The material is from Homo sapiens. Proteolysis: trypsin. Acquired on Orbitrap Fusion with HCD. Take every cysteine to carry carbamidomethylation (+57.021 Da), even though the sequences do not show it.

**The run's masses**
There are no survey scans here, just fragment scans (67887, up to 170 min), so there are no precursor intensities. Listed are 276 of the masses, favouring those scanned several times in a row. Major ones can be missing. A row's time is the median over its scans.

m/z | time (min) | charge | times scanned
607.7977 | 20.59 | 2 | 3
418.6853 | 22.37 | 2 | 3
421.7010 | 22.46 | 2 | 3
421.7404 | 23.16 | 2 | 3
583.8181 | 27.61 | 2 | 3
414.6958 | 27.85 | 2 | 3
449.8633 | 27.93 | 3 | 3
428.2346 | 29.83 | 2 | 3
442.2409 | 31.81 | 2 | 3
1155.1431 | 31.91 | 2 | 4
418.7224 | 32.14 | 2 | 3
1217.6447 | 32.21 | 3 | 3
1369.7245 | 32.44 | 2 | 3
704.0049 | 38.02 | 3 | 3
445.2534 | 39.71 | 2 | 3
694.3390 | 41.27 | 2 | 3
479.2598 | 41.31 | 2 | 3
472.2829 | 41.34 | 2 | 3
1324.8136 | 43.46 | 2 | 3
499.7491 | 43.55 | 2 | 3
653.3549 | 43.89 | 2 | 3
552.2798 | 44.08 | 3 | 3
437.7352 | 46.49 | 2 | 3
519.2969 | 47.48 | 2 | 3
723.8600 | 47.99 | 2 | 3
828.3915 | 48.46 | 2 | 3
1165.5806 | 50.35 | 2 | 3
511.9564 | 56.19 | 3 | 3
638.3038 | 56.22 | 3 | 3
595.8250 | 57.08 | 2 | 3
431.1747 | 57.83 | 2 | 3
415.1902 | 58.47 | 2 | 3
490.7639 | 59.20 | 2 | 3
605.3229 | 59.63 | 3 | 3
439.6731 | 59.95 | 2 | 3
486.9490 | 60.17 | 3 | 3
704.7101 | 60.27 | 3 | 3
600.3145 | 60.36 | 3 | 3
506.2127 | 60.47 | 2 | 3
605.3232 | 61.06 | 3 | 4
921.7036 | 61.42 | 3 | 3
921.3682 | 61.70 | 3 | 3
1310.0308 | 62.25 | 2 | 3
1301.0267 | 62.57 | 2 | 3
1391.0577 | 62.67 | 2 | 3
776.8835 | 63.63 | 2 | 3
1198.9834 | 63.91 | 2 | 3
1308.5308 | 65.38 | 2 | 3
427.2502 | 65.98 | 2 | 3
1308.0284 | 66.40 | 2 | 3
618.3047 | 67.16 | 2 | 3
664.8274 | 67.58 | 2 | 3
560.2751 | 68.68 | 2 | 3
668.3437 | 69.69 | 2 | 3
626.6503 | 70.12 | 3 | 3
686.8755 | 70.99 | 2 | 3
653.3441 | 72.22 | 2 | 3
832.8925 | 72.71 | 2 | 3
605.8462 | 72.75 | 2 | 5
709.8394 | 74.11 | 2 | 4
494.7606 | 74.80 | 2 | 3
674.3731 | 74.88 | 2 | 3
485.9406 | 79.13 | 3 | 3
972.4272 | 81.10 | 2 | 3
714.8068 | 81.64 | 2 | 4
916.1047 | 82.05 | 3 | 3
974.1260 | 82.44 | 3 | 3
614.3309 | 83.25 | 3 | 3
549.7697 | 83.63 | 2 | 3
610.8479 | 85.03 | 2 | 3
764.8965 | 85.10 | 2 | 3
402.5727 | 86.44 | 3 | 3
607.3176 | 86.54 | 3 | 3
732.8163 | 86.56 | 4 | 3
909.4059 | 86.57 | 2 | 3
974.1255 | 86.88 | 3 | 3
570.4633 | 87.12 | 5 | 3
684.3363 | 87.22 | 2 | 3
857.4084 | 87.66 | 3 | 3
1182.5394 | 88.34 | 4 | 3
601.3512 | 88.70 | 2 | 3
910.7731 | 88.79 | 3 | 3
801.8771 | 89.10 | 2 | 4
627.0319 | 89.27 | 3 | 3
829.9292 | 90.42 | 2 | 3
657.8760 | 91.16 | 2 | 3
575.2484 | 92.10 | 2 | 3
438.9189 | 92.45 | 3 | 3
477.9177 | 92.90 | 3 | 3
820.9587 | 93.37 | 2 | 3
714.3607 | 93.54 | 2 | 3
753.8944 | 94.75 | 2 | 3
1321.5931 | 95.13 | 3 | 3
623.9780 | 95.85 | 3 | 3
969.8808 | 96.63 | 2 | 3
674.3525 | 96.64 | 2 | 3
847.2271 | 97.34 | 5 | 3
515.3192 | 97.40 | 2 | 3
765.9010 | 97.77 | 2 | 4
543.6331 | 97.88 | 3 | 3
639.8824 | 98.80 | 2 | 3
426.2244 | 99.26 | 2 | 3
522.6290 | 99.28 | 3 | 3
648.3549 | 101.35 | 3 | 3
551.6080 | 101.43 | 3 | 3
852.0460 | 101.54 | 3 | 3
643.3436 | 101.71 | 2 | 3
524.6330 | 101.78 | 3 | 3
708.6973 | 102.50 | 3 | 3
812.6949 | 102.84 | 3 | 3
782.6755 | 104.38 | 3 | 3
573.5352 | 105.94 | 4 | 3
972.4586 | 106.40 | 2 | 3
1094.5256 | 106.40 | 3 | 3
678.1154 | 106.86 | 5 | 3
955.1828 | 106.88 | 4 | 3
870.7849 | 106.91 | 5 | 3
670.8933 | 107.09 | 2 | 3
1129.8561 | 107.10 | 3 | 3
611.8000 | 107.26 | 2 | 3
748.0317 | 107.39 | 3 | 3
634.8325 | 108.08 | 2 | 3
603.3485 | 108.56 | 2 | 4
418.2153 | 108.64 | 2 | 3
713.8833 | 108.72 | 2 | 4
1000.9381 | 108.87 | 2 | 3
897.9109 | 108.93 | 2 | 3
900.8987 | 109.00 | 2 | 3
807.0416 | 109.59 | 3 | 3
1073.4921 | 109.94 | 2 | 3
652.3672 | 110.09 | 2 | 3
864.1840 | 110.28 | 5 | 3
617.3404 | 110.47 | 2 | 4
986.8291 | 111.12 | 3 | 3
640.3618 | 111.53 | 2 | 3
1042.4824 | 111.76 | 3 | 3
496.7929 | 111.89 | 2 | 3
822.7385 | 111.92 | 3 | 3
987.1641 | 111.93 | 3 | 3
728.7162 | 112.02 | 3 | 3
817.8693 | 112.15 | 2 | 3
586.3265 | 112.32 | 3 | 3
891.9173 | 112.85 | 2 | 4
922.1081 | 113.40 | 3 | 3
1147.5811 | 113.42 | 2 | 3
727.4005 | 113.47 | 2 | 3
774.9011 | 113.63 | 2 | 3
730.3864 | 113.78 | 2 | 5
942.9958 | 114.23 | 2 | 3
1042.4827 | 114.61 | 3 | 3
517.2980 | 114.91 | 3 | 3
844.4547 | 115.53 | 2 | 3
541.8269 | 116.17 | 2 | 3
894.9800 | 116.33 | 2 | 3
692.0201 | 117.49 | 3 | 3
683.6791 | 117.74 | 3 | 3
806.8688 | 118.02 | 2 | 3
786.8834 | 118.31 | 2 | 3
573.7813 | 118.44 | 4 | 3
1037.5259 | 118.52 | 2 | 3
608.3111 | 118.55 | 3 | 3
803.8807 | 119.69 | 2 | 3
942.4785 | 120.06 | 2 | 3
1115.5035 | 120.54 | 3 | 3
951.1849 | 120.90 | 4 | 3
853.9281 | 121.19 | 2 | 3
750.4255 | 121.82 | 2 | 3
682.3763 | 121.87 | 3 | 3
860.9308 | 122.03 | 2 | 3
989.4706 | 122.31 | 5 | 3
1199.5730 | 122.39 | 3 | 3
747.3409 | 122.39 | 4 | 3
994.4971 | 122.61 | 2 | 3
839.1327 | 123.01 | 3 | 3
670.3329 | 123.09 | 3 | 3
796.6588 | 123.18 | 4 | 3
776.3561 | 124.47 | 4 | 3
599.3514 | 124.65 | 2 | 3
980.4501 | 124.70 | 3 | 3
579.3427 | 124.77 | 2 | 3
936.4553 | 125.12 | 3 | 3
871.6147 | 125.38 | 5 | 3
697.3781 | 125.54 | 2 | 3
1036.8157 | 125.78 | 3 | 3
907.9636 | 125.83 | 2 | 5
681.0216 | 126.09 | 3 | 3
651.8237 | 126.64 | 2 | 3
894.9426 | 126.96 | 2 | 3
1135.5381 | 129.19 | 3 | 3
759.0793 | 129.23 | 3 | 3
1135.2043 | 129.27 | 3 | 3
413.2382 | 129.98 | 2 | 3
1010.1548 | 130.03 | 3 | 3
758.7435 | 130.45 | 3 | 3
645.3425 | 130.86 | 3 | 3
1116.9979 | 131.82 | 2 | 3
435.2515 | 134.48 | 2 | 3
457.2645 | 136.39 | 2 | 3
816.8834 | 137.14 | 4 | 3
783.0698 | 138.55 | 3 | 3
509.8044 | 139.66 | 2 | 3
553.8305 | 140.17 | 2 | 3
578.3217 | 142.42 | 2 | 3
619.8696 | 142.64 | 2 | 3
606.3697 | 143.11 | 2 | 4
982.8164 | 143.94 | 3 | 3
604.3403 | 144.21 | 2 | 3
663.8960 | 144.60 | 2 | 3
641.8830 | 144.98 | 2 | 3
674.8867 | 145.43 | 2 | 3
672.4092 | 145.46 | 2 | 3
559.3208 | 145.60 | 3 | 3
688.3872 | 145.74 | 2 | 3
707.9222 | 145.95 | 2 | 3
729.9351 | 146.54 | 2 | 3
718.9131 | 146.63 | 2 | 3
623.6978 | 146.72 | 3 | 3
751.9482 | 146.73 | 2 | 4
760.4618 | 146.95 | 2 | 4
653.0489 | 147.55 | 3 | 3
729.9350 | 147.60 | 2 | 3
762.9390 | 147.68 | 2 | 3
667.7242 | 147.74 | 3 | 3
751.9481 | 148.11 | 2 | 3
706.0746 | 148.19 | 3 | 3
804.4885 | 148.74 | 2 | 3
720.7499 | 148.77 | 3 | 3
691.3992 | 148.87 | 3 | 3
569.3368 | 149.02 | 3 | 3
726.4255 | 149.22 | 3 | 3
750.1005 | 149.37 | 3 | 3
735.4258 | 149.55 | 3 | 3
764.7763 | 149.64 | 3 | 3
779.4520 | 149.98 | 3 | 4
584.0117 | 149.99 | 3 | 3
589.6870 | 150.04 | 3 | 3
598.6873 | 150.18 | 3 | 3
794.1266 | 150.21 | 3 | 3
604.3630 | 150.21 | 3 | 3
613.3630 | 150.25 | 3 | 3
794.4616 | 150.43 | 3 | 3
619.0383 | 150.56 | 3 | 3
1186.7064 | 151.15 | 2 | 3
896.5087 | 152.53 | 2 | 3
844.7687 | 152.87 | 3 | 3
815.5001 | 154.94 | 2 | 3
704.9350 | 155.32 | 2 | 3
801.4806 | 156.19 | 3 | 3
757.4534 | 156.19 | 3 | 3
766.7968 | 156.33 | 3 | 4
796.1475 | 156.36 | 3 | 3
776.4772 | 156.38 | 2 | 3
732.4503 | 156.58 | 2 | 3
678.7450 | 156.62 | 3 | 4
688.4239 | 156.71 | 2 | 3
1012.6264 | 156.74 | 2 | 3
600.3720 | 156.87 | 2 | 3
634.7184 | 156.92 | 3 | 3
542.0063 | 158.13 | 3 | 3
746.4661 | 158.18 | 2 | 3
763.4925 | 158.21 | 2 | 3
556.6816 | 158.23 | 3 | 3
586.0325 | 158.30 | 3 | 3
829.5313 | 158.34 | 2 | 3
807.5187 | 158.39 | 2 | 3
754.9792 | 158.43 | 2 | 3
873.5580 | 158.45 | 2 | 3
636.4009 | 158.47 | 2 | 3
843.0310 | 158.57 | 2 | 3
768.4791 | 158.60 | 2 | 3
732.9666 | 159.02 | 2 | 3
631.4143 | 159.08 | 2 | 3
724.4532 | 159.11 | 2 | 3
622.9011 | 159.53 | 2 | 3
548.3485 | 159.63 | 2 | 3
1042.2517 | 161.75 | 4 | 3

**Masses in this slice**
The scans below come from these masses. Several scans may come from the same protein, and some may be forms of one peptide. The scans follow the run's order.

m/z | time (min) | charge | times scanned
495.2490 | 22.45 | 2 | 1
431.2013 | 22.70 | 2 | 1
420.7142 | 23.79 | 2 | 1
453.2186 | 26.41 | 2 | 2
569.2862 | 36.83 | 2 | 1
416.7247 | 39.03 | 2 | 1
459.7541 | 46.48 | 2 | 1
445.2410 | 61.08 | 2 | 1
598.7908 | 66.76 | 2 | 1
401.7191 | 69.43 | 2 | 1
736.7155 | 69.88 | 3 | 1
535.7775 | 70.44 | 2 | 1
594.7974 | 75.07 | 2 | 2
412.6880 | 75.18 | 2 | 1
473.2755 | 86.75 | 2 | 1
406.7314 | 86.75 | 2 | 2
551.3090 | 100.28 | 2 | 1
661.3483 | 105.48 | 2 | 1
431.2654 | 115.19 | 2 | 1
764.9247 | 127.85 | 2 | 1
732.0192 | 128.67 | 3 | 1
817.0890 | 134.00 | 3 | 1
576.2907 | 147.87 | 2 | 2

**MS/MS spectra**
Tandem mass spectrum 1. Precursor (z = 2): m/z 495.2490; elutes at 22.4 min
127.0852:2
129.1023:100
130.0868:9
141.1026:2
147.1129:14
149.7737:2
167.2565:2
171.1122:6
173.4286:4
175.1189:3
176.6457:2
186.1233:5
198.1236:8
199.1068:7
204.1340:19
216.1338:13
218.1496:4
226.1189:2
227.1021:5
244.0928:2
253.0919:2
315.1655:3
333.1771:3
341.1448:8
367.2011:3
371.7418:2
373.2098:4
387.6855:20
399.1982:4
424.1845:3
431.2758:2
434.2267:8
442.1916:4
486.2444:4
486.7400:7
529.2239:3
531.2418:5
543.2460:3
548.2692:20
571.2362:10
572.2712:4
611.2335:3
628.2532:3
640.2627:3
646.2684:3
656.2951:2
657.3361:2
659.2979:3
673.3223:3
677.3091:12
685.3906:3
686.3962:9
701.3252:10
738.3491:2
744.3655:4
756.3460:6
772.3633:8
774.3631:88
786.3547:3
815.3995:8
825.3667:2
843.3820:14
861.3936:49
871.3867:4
Proposed peptides: {"KSPENTEGK": 0.99}
Assigned peaks: 147.11 -> y1 +K, 204.13 -> y2 +G, 333.18 -> y3 +E, 434.23 -> y4 +T, 548.27 -> y5 +N, 677.31 -> y6 +E, 774.36 -> y7 +P, 387.69 -> y7(2+), 861.39 -> y8 +S, 216.13 -> b2 +KS, 786.35 -> b7, 843.38 -> b8 +G, 129.10 -> y1-H2O, 130.09 -> y1-NH3, 186.12 -> y2-H2O, 315.17 -> y3-H2O, 531.24 -> y5-NH3, 659.30 -> y6-H2O, 756.35 -> y7-H2O, 198.12 -> b2-H2O, 199.11 -> b2-NH3, 825.37 -> b8-H2O, 486.24 -> precursor-H2O(2+), 486.74 -> precursor-NH3(2+), 227.10 -> internal PE, 244.09 -> internal EN, 341.14 -> internal PEN, 442.19 -> internal PENT, 571.24 -> internal PENTE, 628.25 -> internal PENTEG

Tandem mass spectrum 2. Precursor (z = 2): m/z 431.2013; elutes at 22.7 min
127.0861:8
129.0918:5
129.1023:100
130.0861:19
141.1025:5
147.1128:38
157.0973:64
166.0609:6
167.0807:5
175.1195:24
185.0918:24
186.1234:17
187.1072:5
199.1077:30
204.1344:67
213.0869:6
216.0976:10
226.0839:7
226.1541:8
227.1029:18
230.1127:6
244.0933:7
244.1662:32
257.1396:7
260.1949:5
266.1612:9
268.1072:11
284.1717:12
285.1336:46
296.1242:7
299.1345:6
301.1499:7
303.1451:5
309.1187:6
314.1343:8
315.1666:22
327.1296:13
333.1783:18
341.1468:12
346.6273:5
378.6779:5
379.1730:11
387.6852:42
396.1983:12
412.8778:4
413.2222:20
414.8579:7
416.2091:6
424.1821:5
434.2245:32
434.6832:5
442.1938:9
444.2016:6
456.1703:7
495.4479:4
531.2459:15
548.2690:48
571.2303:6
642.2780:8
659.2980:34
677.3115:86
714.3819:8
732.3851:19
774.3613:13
Against scan 1, this peptide measures about 128.10 Da lighter. Shared peaks include that scan's y1, y2, y3, y4, y5, y6, y7 and y7(2+).
Proposed peptides: {"SPENTEGK": 0.99}
Assigned peaks: 147.11 -> y1 +K, 204.13 -> y2 +G, 333.18 -> y3 +E, 434.22 -> y4 +T, 548.27 -> y5 +N, 677.31 -> y6 +E, 774.36 -> y7 +P, 387.69 -> y7(2+), 185.09 -> b2 +SP, 314.13 -> b3 +E, 129.10 -> y1-H2O, 130.09 -> y1-NH3, 186.12 -> y2-H2O, 187.11 -> y2-NH3, 315.17 -> y3-H2O, 416.21 -> y4-H2O, 531.25 -> y5-NH3, 659.30 -> y6-H2O, 378.68 -> y7-H2O(2+), 379.17 -> y7-NH3(2+), 167.08 -> b2-H2O, 296.12 -> b3-H2O, 157.10 -> a2, 199.11 -> internal PE-CO, 216.10 -> internal NT, 226.08 -> internal EN-H2O, 227.10 -> internal PE, 244.09 -> internal EN, 341.15 -> internal PEN, 442.19 -> internal PENT

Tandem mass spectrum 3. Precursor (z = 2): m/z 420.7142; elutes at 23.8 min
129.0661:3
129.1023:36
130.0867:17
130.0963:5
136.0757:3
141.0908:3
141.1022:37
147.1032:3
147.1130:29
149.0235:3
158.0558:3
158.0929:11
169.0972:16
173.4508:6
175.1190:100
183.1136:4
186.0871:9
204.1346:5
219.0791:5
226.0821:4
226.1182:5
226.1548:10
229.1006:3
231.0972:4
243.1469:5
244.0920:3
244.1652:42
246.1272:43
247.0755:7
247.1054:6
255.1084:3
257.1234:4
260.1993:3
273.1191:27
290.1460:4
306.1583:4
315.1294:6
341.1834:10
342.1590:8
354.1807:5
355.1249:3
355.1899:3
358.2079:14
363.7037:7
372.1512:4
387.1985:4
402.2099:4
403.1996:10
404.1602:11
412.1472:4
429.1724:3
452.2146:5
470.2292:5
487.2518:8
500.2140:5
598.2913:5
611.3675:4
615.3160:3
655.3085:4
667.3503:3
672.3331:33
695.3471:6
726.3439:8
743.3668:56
Proposed peptides: {"PAGQENPK": 0.99}
Assigned peaks: 147.11 -> y1 +K, 244.17 -> y2 +P, 358.21 -> y3 +N, 487.25 -> y4 +E, 615.32 -> y5 +Q, 672.33 -> y6 +G, 743.37 -> y7 +A, 169.10 -> b2 +PA, 226.12 -> b3 +G, 354.18 -> b4 +Q, 129.10 -> y1-H2O, 130.09 -> y1-NH3, 226.15 -> y2-H2O, 341.18 -> y3-NH3, 470.23 -> y4-NH3, 598.29 -> y5-NH3, 655.31 -> y6-NH3, 726.34 -> y7-NH3, 141.10 -> a2, 129.07 -> internal AG, 158.09 -> internal GQ-CO, 186.09 -> internal GQ, 226.08 -> internal EN-H2O, 244.09 -> internal EN, 257.12 -> internal AGQ, 315.13 -> internal GQE, 372.15 -> internal QEN, 429.17 -> internal GQEN

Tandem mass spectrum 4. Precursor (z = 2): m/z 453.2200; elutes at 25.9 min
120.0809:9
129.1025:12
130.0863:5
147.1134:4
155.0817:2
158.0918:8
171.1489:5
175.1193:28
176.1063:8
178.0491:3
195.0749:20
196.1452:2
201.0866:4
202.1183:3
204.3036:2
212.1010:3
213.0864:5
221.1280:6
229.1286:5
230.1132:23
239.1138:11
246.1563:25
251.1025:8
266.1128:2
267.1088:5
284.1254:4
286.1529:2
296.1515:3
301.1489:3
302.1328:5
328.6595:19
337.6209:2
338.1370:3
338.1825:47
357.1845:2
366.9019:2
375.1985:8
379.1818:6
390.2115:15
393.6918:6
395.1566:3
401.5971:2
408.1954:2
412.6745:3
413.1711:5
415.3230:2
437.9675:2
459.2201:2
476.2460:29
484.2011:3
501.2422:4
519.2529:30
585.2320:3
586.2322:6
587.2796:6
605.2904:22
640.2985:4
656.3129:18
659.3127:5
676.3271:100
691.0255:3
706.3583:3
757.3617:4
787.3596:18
Proposed peptides: {"TQAETEAR": 0.99}
Assigned peaks: 175.12 -> y1 +R, 246.16 -> y2 +A, 375.20 -> y3 +E, 476.25 -> y4 +T, 605.29 -> y5 +E, 676.33 -> y6 +A, 230.11 -> b2 +TQ, 301.15 -> b3 +A, 158.09 -> y1-NH3, 229.13 -> y2-NH3, 357.18 -> y3-H2O, 459.22 -> y4-NH3, 587.28 -> y5-H2O, 787.36 -> y7-NH3, 393.69 -> y7-H2O(2+), 212.10 -> b2-H2O, 213.09 -> b2-NH3, 284.13 -> b3-NH3, 413.17 -> b4-NH3, 202.12 -> a2, 201.09 -> internal AE, 302.13 -> internal AET

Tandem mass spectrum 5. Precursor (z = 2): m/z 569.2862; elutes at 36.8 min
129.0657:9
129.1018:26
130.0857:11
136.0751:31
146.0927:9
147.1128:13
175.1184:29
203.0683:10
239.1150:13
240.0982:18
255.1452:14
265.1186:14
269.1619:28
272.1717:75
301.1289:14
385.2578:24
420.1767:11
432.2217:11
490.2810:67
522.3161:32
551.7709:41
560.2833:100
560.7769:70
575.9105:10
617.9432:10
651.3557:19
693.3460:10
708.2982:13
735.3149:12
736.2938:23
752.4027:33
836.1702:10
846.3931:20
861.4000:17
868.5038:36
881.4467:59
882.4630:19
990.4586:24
Proposed peptides: {"QQETEHIPR": 0.99}
Assigned peaks: 175.12 -> y1 +R, 272.17 -> y2 +P, 385.26 -> y3 +I, 522.32 -> y4 +H, 651.36 -> y5 +E, 752.40 -> y6 +T, 881.45 -> y7 +E, 255.15 -> y2-NH3, 432.22 -> y7-H2O(2+), 239.12 -> b2-H2O, 240.10 -> b2-NH3, 735.31 -> b6-H2O, 736.29 -> b6-NH3, 560.28 -> precursor-H2O(2+), 560.78 -> precursor-NH3(2+)

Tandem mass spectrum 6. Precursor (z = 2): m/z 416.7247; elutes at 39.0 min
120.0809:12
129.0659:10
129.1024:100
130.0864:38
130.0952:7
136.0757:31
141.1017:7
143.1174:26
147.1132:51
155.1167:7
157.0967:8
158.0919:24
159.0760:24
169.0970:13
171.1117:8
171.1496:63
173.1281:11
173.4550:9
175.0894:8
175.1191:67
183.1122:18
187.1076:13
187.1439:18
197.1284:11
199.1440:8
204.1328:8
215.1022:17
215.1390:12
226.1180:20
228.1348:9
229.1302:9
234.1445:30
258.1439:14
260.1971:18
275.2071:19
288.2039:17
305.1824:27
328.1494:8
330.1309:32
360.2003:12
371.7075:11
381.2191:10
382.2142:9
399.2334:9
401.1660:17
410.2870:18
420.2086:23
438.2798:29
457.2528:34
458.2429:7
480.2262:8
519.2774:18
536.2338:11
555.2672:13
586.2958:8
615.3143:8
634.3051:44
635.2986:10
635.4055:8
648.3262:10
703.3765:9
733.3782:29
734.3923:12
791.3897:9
Proposed peptides: {"VVDVDASK": 0.99}
Assigned peaks: 147.11 -> y1 +K, 234.14 -> y2 +S, 305.18 -> y3 +A, 420.21 -> y4 +D, 519.28 -> y5 +V, 634.31 -> y6 +D, 733.38 -> y7 +V, 199.14 -> b2 +VV, 129.10 -> y1-H2O, 130.09 -> y1-NH3, 171.15 -> a2, 330.13 -> internal DVD, 401.17 -> internal DVDA

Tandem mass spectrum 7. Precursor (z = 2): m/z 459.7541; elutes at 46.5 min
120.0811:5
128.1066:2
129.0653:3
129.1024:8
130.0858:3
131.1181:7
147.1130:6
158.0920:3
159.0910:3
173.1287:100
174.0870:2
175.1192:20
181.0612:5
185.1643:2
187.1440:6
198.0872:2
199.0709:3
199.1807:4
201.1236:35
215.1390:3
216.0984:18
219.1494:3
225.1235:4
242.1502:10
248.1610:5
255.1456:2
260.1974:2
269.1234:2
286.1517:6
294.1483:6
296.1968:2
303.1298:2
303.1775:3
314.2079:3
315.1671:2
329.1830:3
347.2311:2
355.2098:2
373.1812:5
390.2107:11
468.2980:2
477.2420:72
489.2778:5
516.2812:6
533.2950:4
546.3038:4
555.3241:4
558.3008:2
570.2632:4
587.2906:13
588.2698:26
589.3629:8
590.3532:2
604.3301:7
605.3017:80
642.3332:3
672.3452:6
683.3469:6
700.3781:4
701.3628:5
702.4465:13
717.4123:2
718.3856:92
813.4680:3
Proposed peptides: {"SLLQSSQR": 0.99}
Assigned peaks: 175.12 -> y1 +R, 303.18 -> y2 +Q, 390.21 -> y3 +S, 477.24 -> y4 +S, 605.30 -> y5 +Q, 718.39 -> y6 +L, 201.12 -> b2 +SL, 314.21 -> b3 +L, 158.09 -> y1-NH3, 286.15 -> y2-NH3, 373.18 -> y3-NH3, 587.29 -> y5-H2O, 588.27 -> y5-NH3, 294.15 -> y5-H2O(2+), 700.38 -> y6-H2O, 701.36 -> y6-NH3, 296.20 -> b3-H2O, 173.13 -> a2, 198.09 -> internal QS-H2O, 216.10 -> internal QS, 242.15 -> internal LQ, 303.13 -> internal QSS, 329.18 -> internal LQS

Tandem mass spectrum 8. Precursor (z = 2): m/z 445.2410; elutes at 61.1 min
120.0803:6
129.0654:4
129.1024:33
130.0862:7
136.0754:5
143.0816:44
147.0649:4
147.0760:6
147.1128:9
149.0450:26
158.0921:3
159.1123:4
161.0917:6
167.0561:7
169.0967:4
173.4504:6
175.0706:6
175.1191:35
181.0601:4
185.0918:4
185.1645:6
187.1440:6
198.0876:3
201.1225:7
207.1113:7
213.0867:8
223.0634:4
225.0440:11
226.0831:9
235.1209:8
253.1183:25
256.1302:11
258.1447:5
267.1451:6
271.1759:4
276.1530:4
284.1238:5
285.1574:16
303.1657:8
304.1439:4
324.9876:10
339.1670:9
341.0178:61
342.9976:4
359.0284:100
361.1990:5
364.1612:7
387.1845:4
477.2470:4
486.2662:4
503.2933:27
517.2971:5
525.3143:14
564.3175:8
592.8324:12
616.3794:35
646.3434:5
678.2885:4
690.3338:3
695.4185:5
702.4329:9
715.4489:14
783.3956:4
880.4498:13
Proposed peptides: unidentified

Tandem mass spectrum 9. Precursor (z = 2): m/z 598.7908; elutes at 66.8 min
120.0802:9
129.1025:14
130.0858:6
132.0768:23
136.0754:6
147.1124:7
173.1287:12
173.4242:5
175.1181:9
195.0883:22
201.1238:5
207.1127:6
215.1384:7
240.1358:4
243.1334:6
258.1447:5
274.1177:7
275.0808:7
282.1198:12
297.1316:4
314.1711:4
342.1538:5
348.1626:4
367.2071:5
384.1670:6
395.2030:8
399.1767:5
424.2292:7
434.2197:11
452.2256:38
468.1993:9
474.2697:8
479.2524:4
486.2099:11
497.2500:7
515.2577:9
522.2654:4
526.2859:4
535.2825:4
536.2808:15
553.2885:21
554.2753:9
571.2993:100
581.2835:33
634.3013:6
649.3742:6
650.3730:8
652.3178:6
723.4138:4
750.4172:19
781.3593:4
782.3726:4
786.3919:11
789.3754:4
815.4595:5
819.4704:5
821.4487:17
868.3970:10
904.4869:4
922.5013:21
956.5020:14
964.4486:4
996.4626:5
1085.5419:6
Proposed peptides: {"SLQSFCPTTR": 0.90}
Assigned peaks: 175.12 -> y1 +R, 474.27 -> y4 +PTT, 634.30 -> y5 +C, 781.36 -> y6 +F, 868.40 -> y7 +S, 996.46 -> y8 +Q, 201.12 -> b2 +SL, 173.13 -> a2, 120.08 -> imm(F)

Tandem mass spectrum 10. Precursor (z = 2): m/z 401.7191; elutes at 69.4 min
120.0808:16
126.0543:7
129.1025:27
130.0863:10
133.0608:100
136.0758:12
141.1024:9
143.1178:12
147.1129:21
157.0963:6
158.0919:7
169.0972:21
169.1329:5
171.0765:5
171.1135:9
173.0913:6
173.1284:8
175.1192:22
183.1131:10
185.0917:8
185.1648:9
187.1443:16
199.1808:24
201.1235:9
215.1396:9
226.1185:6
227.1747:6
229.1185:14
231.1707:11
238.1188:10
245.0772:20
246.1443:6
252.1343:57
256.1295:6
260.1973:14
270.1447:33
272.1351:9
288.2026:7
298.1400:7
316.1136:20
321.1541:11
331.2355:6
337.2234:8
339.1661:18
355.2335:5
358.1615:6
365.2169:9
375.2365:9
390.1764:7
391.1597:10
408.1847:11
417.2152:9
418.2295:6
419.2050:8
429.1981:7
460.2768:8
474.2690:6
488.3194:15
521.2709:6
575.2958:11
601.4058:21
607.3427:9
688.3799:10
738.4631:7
Proposed peptides: {"EDALNLK": 0.65, "EDAINLK": 0.25}
The sequence fits with Ile and with Leu.
Assigned peaks, assuming the first: 147.11 -> y1 +K, 260.20 -> y2 +L, 245.08 -> b2 +ED, 316.11 -> b3 +A, 429.20 -> b4 +L, 129.10 -> y1-H2O, 130.09 -> y1-NH3

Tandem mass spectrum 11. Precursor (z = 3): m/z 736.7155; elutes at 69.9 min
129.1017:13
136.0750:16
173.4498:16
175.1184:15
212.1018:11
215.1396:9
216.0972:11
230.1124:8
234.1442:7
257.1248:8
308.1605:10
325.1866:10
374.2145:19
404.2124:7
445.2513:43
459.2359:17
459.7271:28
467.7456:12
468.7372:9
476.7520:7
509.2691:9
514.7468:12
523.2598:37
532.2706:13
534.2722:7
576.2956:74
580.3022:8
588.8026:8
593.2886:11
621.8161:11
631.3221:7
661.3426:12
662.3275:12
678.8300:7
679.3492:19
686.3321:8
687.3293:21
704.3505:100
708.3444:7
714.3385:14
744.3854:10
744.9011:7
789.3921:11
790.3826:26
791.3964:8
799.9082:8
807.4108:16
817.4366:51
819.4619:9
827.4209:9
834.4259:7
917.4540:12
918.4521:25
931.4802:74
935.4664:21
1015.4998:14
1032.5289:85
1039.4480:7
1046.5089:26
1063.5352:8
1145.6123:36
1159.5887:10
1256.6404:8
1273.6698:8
Proposed peptides: {"QTIAHQQQQLTNLQMAAQR": 0.99}
Assigned peaks: 175.12 -> y1 +R, 374.21 -> y3 +AQ, 445.25 -> y4 +A, 576.30 -> y5 +M, 704.35 -> y6 +Q, 817.44 -> y7 +L, 931.48 -> y8 +N, 1032.53 -> y9 +T, 1145.61 -> y10 +L, 1273.67 -> y11 +Q, 230.11 -> b2 +QT, 679.35 -> b6, 807.41 -> b7 +Q, 404.21 -> b7(2+), 935.47 -> b8 +Q, 1063.54 -> b9 +Q, 532.27 -> b9(2+), 588.80 -> b10(2+) +L, 687.33 -> y6-NH3, 1015.50 -> y9-NH3, 1256.64 -> y11-NH3, 212.10 -> b2-H2O, 325.19 -> b3-H2O, 534.27 -> b5-NH3, 661.34 -> b6-H2O, 662.33 -> b6-NH3, 789.39 -> b7-H2O, 790.38 -> b7-NH3, 917.45 -> b8-H2O, 918.45 -> b8-NH3, 459.24 -> b8-H2O(2+), 459.73 -> b8-NH3(2+), 1046.51 -> b9-NH3, 523.26 -> b9-H2O(2+), 1159.59 -> b10-NH3, 580.30 -> b10-NH3(2+), 744.39 -> b13-NH3(2+), 215.14 -> internal TI, 216.10 -> internal TN, 257.12 -> internal QQ

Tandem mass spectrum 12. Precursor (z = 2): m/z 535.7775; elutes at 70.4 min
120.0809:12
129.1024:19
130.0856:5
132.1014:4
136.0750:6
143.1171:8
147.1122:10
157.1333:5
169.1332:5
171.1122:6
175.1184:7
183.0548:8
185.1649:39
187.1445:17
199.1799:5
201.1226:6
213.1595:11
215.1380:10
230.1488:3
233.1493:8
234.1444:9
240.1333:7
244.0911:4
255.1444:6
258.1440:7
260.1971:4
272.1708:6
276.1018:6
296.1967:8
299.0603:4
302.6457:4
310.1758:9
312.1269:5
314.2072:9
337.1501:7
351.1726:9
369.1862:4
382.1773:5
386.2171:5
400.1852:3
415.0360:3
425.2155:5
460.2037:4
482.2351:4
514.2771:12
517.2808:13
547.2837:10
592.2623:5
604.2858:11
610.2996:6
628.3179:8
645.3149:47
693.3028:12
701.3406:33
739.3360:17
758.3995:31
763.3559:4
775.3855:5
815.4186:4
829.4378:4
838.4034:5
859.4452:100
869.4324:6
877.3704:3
Proposed peptides: {"SSHLGQEVTL": 0.90}
Assigned peaks: 132.10 -> y1 +L, 233.15 -> y2 +T, 312.13 -> b3 +SSH, 425.22 -> b4 +L, 482.24 -> b5 +G, 610.30 -> b6 +Q, 739.34 -> b7 +E, 838.40 -> b8 +V, 215.14 -> y2-H2O, 314.21 -> y3-H2O

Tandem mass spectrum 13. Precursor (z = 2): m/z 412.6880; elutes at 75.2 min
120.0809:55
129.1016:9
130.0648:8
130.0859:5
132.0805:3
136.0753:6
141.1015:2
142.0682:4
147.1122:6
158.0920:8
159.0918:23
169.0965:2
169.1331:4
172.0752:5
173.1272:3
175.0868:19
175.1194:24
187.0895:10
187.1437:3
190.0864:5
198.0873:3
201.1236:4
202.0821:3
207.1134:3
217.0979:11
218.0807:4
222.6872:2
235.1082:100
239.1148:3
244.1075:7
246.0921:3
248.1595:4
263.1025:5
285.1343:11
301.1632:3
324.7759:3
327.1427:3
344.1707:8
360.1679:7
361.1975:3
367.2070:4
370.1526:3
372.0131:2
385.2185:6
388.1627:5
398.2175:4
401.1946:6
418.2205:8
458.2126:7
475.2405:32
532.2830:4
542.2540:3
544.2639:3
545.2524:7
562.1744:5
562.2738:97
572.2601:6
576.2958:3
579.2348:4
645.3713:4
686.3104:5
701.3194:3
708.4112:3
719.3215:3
Proposed peptides: {"DFSGGWR": 0.99}
Assigned peaks: 175.12 -> y1 +R, 361.20 -> y2 +W, 418.22 -> y3 +G, 475.24 -> y4 +G, 562.27 -> y5 +S, 263.10 -> b2 +DF, 158.09 -> y1-NH3, 344.17 -> y2-NH3, 401.19 -> y3-NH3, 458.21 -> y4-NH3, 544.26 -> y5-H2O, 545.25 -> y5-NH3, 235.11 -> a2, 202.08 -> internal SGG, 244.11 -> internal GW, 388.16 -> internal SGGW, 120.08 -> imm(F), 159.09 -> imm(W)

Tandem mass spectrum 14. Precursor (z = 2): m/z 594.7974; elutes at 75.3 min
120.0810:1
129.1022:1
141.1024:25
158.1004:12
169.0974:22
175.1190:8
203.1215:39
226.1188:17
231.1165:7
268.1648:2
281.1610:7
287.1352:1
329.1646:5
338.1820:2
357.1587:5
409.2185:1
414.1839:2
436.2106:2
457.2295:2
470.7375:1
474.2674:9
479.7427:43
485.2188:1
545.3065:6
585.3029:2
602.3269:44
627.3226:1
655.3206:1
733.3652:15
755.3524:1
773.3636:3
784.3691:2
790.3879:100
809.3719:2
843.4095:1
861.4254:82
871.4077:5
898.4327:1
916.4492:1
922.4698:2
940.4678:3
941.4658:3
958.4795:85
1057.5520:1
Proposed peptides: {"MVPAGMGAGLER": 0.99}
Assigned peaks: 175.12 -> y1 +R, 474.27 -> y4 +GLE, 545.31 -> y5 +A, 602.33 -> y6 +G, 733.37 -> y7 +M, 790.39 -> y8 +G, 861.43 -> y9 +A, 958.48 -> y10 +P, 479.74 -> y10(2+), 1057.55 -> y11 +V, 231.12 -> b2 +MV, 287.14 -> y2-NH3, 585.30 -> y6-NH3, 773.36 -> y8-NH3, 843.41 -> y9-H2O, 940.47 -> y10-H2O, 470.74 -> y10-H2O(2+), 203.12 -> a2, 141.10 -> internal PA-CO, 169.10 -> internal PA, 226.12 -> internal PAG, 268.16 -> internal VPA, 357.16 -> internal PAGM, 414.18 -> internal PAGMG, 485.22 -> internal PAGMGA

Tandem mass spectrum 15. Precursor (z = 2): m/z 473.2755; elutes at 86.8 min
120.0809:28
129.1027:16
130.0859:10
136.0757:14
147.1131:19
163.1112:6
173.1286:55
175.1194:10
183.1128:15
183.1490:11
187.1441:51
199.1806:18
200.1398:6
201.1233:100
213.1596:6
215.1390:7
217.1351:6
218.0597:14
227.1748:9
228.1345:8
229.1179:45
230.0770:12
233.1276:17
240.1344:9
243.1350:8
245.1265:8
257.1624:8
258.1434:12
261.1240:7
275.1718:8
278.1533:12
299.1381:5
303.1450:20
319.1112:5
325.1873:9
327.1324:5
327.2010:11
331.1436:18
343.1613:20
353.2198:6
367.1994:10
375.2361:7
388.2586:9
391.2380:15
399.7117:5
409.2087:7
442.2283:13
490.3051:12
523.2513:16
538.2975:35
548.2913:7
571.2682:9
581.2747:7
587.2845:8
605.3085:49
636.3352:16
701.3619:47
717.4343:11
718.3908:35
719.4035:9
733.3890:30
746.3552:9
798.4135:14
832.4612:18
Proposed peptides: {"IDNIVLMK": 0.99}
Assigned peaks: 147.11 -> y1 +K, 278.15 -> y2 +M, 391.24 -> y3 +L, 490.31 -> y4 +V, 717.43 -> y6 +NI, 832.46 -> y7 +D, 229.12 -> b2 +ID, 343.16 -> b3 +N, 129.10 -> y1-H2O, 130.09 -> y1-NH3, 261.12 -> y2-NH3, 201.12 -> a2, 327.20 -> internal NIV, 442.23 -> internal DNIV
Likely interfering peptide: FPYYLSR (2+), giving 175.12 -> y1, 245.13 -> b2, 375.24 -> y3, 538.30 -> y4, 701.36 -> y5, 798.41 -> y6

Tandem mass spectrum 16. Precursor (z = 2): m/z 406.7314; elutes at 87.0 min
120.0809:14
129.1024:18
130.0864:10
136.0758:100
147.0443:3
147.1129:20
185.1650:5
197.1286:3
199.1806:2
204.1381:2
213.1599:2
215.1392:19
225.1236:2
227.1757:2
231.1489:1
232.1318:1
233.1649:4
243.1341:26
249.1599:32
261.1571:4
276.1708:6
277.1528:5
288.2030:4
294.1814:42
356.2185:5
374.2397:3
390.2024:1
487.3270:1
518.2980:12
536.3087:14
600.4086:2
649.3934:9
Proposed peptides: no peptide assigned

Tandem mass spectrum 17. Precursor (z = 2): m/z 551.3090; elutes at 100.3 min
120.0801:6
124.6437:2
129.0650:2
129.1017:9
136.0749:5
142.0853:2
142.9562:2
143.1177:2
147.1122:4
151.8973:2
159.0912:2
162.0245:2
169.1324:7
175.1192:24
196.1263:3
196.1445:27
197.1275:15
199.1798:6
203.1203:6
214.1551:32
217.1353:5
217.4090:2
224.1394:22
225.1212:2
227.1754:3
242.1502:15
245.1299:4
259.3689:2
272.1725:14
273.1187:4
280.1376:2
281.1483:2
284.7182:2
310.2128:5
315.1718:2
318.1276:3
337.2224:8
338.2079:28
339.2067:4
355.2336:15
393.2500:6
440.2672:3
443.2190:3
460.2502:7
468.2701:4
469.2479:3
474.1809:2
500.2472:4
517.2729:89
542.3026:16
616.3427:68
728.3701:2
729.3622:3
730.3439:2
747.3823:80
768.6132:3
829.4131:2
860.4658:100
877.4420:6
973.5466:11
Proposed peptides: {"QLLMVGGLDR": 0.99}
Assigned peaks: 175.12 -> y1 +R, 460.25 -> y4 +GLD, 517.27 -> y5 +G, 616.34 -> y6 +V, 747.38 -> y7 +M, 860.47 -> y8 +L, 973.55 -> y9 +L, 242.15 -> b2 +QL, 355.23 -> b3 +L, 273.12 -> y2-NH3, 500.25 -> y5-NH3, 224.14 -> b2-H2O, 225.12 -> b2-NH3, 337.22 -> b3-H2O, 338.21 -> b3-NH3, 469.25 -> b4-NH3, 214.16 -> a2, 542.30 -> precursor-H2O(2+), 199.18 -> internal LL-CO, 217.14 -> internal LM-CO, 227.18 -> internal LL, 245.13 -> internal LM

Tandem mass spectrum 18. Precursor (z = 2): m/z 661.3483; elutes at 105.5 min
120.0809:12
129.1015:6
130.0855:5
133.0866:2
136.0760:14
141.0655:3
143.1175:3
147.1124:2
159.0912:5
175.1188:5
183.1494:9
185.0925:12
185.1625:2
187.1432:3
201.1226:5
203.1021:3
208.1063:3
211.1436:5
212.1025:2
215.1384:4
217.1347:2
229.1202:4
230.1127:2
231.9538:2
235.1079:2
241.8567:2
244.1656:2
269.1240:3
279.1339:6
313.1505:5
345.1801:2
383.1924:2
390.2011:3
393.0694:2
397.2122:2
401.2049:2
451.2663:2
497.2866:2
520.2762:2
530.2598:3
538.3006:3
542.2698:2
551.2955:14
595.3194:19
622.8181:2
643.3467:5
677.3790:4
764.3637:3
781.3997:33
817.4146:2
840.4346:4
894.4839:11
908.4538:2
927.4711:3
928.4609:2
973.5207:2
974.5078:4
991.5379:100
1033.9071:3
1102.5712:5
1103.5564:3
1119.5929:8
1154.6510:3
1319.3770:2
Proposed peptides: {"TTQPIWGSLYR": 0.99}
Assigned peaks: 175.12 -> y1 +R, 451.27 -> y3 +LY, 538.30 -> y4 +S, 595.32 -> y5 +G, 781.40 -> y6 +W, 894.48 -> y7 +I, 991.54 -> y8 +P, 1119.59 -> y9 +Q, 203.10 -> b2 +TT, 973.52 -> y8-H2O, 974.51 -> y8-NH3, 1102.57 -> y9-NH3, 551.30 -> y9-H2O(2+), 185.09 -> b2-H2O, 313.15 -> b3-H2O, 183.15 -> internal PI-CO, 201.12 -> internal SL, 211.14 -> internal PI, 212.10 -> internal TQ-H2O, 230.11 -> internal TQ, 136.08 -> imm(Y), 159.09 -> imm(W)

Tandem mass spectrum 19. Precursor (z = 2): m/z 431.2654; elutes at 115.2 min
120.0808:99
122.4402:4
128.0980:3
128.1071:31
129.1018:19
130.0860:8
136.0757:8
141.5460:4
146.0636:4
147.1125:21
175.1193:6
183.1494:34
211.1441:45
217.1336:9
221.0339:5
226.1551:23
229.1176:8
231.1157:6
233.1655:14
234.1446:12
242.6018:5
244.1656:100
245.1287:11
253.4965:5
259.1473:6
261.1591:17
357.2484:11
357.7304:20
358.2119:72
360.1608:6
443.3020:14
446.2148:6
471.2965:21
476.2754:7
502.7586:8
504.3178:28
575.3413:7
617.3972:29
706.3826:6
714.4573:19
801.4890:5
Proposed peptides: {"FPLFLPK": 0.99}
Assigned peaks: 147.11 -> y1 +K, 244.17 -> y2 +P, 357.25 -> y3 +L, 504.32 -> y4 +F, 617.40 -> y5 +L, 714.46 -> y6 +P, 357.73 -> y6(2+), 245.13 -> b2 +FP, 358.21 -> b3 +L, 129.10 -> y1-H2O, 130.09 -> y1-NH3, 226.16 -> y2-H2O, 217.13 -> a2, 183.15 -> internal PL-CO, 211.14 -> internal PL, 233.17 -> internal LF-CO, 261.16 -> internal LF, 471.30 -> internal PLFL, 120.08 -> imm(F)

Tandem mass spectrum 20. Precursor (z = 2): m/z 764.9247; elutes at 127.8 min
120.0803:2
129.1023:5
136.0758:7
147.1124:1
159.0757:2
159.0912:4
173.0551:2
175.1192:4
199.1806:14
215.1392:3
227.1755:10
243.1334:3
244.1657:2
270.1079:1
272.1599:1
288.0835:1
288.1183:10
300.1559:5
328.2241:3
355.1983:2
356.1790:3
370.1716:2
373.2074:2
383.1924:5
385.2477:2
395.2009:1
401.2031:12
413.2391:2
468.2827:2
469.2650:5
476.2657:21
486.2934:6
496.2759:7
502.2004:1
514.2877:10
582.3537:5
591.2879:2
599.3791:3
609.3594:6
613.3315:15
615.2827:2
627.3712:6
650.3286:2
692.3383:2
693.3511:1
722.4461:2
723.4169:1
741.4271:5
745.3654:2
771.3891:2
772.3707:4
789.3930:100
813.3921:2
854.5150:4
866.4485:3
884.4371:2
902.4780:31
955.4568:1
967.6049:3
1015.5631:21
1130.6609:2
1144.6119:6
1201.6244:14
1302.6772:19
Proposed peptides: {"LLTGELLPTDGMIR": 0.99}
Assigned peaks: 175.12 -> y1 +R, 476.27 -> y4 +GMI, 591.29 -> y5 +D, 692.34 -> y6 +T, 789.39 -> y7 +P, 395.20 -> y7(2+), 902.48 -> y8 +L, 1015.56 -> y9 +L, 1144.61 -> y10 +E, 1201.62 -> y11 +G, 1302.68 -> y12 +T, 227.18 -> b2 +LL, 328.22 -> b3 +T, 385.25 -> b4 +G, 514.29 -> b5 +E, 627.37 -> b6 +L, 771.39 -> y7-H2O, 772.37 -> y7-NH3, 496.28 -> b5-H2O, 609.36 -> b6-H2O, 722.45 -> b7-H2O, 199.18 -> a2, 486.29 -> a5, 599.38 -> a6, 159.08 -> internal TG, 173.06 -> internal DG, 215.14 -> internal LT, 243.13 -> internal EL, 270.11 -> internal TGE-H2O, 272.16 -> internal LTG, 288.12 -> internal TGE, 300.16 -> internal GEL, 401.20 -> internal LTGE, 413.24 -> internal GELL, 502.20 -> internal PTDGM, 615.28 -> internal PTDGMI

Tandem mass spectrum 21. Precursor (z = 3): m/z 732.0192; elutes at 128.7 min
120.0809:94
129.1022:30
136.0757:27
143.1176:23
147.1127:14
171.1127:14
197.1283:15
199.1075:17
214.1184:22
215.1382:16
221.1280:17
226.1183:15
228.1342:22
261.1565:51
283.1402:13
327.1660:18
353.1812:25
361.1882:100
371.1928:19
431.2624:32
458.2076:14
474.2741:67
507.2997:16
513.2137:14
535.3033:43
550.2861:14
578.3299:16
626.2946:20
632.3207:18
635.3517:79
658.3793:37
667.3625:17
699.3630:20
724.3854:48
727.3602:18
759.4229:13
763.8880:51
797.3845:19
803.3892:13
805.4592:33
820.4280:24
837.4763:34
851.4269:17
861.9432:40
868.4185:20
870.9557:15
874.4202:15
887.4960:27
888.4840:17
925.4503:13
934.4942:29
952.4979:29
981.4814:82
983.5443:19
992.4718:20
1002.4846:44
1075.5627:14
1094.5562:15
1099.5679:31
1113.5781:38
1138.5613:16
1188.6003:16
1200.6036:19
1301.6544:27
Proposed peptides: {"GIGMGNIGPAGMGM(ox)EGIGFGINK": 0.95}
Assigned peaks: 147.11 -> y1 +K, 261.16 -> y2 +N, 431.26 -> y4 +GI, 578.33 -> y5 +F, 635.35 -> y6 +G, 805.46 -> y8 +GI, 934.49 -> y9 +E, 1138.56 -> y11 +GM(ox), 171.11 -> b2 +GI, 228.13 -> b3 +G, 797.38 -> b9, 868.42 -> b10 +A, 925.45 -> b11 +G, 129.10 -> y1-H2O, 513.21 -> b6-NH3, 626.29 -> b7-NH3, 143.12 -> a2, 226.12 -> internal GPA, 283.14 -> internal GPAG, 120.08 -> imm(F)

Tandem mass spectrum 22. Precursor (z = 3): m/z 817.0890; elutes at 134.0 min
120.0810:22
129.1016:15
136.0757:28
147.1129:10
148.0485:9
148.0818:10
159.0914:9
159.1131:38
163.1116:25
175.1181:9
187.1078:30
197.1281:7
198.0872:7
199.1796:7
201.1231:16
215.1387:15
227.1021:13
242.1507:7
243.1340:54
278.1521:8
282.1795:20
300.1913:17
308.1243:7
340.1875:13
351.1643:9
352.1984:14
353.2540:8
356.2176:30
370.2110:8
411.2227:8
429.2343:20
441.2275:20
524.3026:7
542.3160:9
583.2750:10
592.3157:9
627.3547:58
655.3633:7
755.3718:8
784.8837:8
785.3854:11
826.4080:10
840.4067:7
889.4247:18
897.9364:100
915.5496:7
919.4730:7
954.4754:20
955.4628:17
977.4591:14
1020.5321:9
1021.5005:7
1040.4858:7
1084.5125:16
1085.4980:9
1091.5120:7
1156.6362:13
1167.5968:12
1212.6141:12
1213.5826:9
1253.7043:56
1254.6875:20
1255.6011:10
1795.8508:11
Proposed peptides: {"SVLELIPELNEKEEAYNSLMK": 0.99}
Assigned peaks: 147.11 -> y1 +K, 278.15 -> y2 +M, 592.32 -> y5 +NSL, 755.37 -> y6 +Y, 826.41 -> y7 +A, 955.46 -> y8 +E, 1084.51 -> y9 +E, 1212.61 -> y10 +K, 784.88 -> y13(2+) +LNE, 897.94 -> y15(2+) +PE, 954.48 -> y16(2+) +I, 187.11 -> b2 +SV, 300.19 -> b3 +L, 429.23 -> b4 +E, 542.32 -> b5 +L, 129.10 -> y1-H2O, 840.41 -> y14-H2O(2+), 889.42 -> y15-NH3(2+), 282.18 -> b3-H2O, 411.22 -> b4-H2O, 524.30 -> b5-H2O, 1021.50 -> b18-NH3(2+), 159.11 -> a2, 201.12 -> internal SL, 215.14 -> internal LE-CO, 227.10 -> internal PE, 243.13 -> internal LE, 340.19 -> internal IPE, 356.22 -> internal LEL, 583.28 -> internal PELNE, 136.08 -> imm(Y), 785.39 -> y13(2+) isotope

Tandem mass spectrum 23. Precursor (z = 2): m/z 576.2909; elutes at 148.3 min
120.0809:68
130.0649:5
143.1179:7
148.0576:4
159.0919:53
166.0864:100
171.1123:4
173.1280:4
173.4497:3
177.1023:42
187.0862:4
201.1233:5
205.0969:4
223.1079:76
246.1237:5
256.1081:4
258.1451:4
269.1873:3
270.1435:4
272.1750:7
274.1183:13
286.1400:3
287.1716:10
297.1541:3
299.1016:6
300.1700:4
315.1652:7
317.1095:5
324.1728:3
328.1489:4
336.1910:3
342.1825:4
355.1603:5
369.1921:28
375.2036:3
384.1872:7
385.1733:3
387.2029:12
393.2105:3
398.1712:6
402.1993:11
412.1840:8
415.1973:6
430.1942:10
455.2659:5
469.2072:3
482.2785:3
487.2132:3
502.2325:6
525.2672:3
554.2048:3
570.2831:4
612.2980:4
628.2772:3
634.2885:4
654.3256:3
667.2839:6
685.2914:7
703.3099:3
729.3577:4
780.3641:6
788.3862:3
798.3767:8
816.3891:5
Proposed peptides: {"LSWLDGSGLGF": 0.99}
Assigned peaks: 166.09 -> y1 +F, 223.11 -> y2 +G, 336.19 -> y3 +L, 393.21 -> y4 +G, 201.12 -> b2 +LS, 387.20 -> b3 +W, 816.39 -> b8, 205.10 -> y2-H2O, 375.20 -> y4-H2O, 634.29 -> y7-H2O, 369.19 -> b3-H2O, 482.28 -> b4-H2O, 654.33 -> b6-H2O, 798.38 -> b8-H2O, 173.13 -> a2, 143.12 -> internal GL-CO, 171.11 -> internal GL, 246.12 -> internal SW-CO, 256.11 -> internal SW-H2O, 258.15 -> internal SGL, 272.18 -> internal WL-CO, 274.12 -> internal SW, 286.14 -> internal LDG, 300.17 -> internal WL, 315.17 -> internal GSGL, 317.11 -> internal DGSG, 415.20 -> internal WLD, 502.23 -> internal SWLD, 120.08 -> imm(F), 159.09 -> imm(W)

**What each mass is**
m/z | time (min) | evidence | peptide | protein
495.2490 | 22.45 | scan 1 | KSPENTEGK | HMGN3
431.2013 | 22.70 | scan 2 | SPENTEGK | HMGN3
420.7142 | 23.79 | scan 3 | PAGQENPK | DARS2
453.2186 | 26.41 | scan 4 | TQAETEAR | CIP2A
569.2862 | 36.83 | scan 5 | QQETEHIPR | CIP2A
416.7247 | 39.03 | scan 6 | VVDVDASK | BCOR
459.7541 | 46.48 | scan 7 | SLLQSSQR | DARS2
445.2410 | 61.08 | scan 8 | unknown | -
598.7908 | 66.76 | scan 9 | SLQSFCPTTR | AMPD2
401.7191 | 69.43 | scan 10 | EDALNLK (I or L uncertain) | LRPPRC (or a close relative)
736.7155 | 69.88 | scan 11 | QTIAHQQQQLTNLQMAAQR | a variant or close relative of PUF60
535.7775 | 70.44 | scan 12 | SSHLGQEVTL | DARS2
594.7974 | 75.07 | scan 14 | MVPAGMGAGLER | HNRNPM
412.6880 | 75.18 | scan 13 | DFSGGWR | ABCF2
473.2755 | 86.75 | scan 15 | IDNIVLMK | RBM23
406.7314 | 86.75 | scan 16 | unknown | -
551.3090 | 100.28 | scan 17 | QLLMVGGLDR | DARS2
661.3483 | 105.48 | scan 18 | TTQPIWGSLYR | DARS2
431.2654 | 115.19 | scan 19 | FPLFLPK | DARS2
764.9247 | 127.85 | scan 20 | LLTGELLPTDGMIR | ABCF2
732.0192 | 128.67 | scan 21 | GIGMGNIGPAGMGM(ox)EGIGFGINK | HNRNPM
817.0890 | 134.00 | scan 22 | SVLELIPELNEKEEAYNSLMK | LRPPRC
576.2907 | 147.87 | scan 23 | LSWLDGSGLGF | CLNS1A

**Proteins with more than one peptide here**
- Scans 1 and 2: 2 peptides of High mobility group nucleosome-binding domain-containing protein 3 (HMGN3, Q15651). These scans cover residues 5-13 of its 99 residues.
- Scans 3, 7, 12, 17, 18 and 19: 6 peptides of Aspartate--tRNA ligase, mitochondrial (DARS2, Q6PI48). These scans cover residues 21-39, 59-68, 126-133, 248-257 and 484-490 of its 645 residues.
- Scans 4 and 5: 2 peptides of Protein CIP2A (CIP2A, Q8TCG1). These scans cover residues 558-566 and 666-673 of its 905 residues.
- Scans 10 and 22: 2 peptides of Leucine-rich PPR motif-containing protein, mitochondrial (LRPPRC, P42704). These scans cover residues 728-734 and 1306-1326 of its 1394 residues. 1 of the peptides could also come from a close relative.
- Scans 13 and 20: 2 peptides of ATP-binding cassette sub-family F member 2 (ABCF2, Q9UG63). These scans cover residues 228-234 and 442-455 of its 623 residues.
- Scans 14 and 21: 2 peptides of Heterogeneous nuclear ribonucleoprotein M (HNRNPM, P52272). These scans cover residues 323-345 and 532-543 of its 730 residues.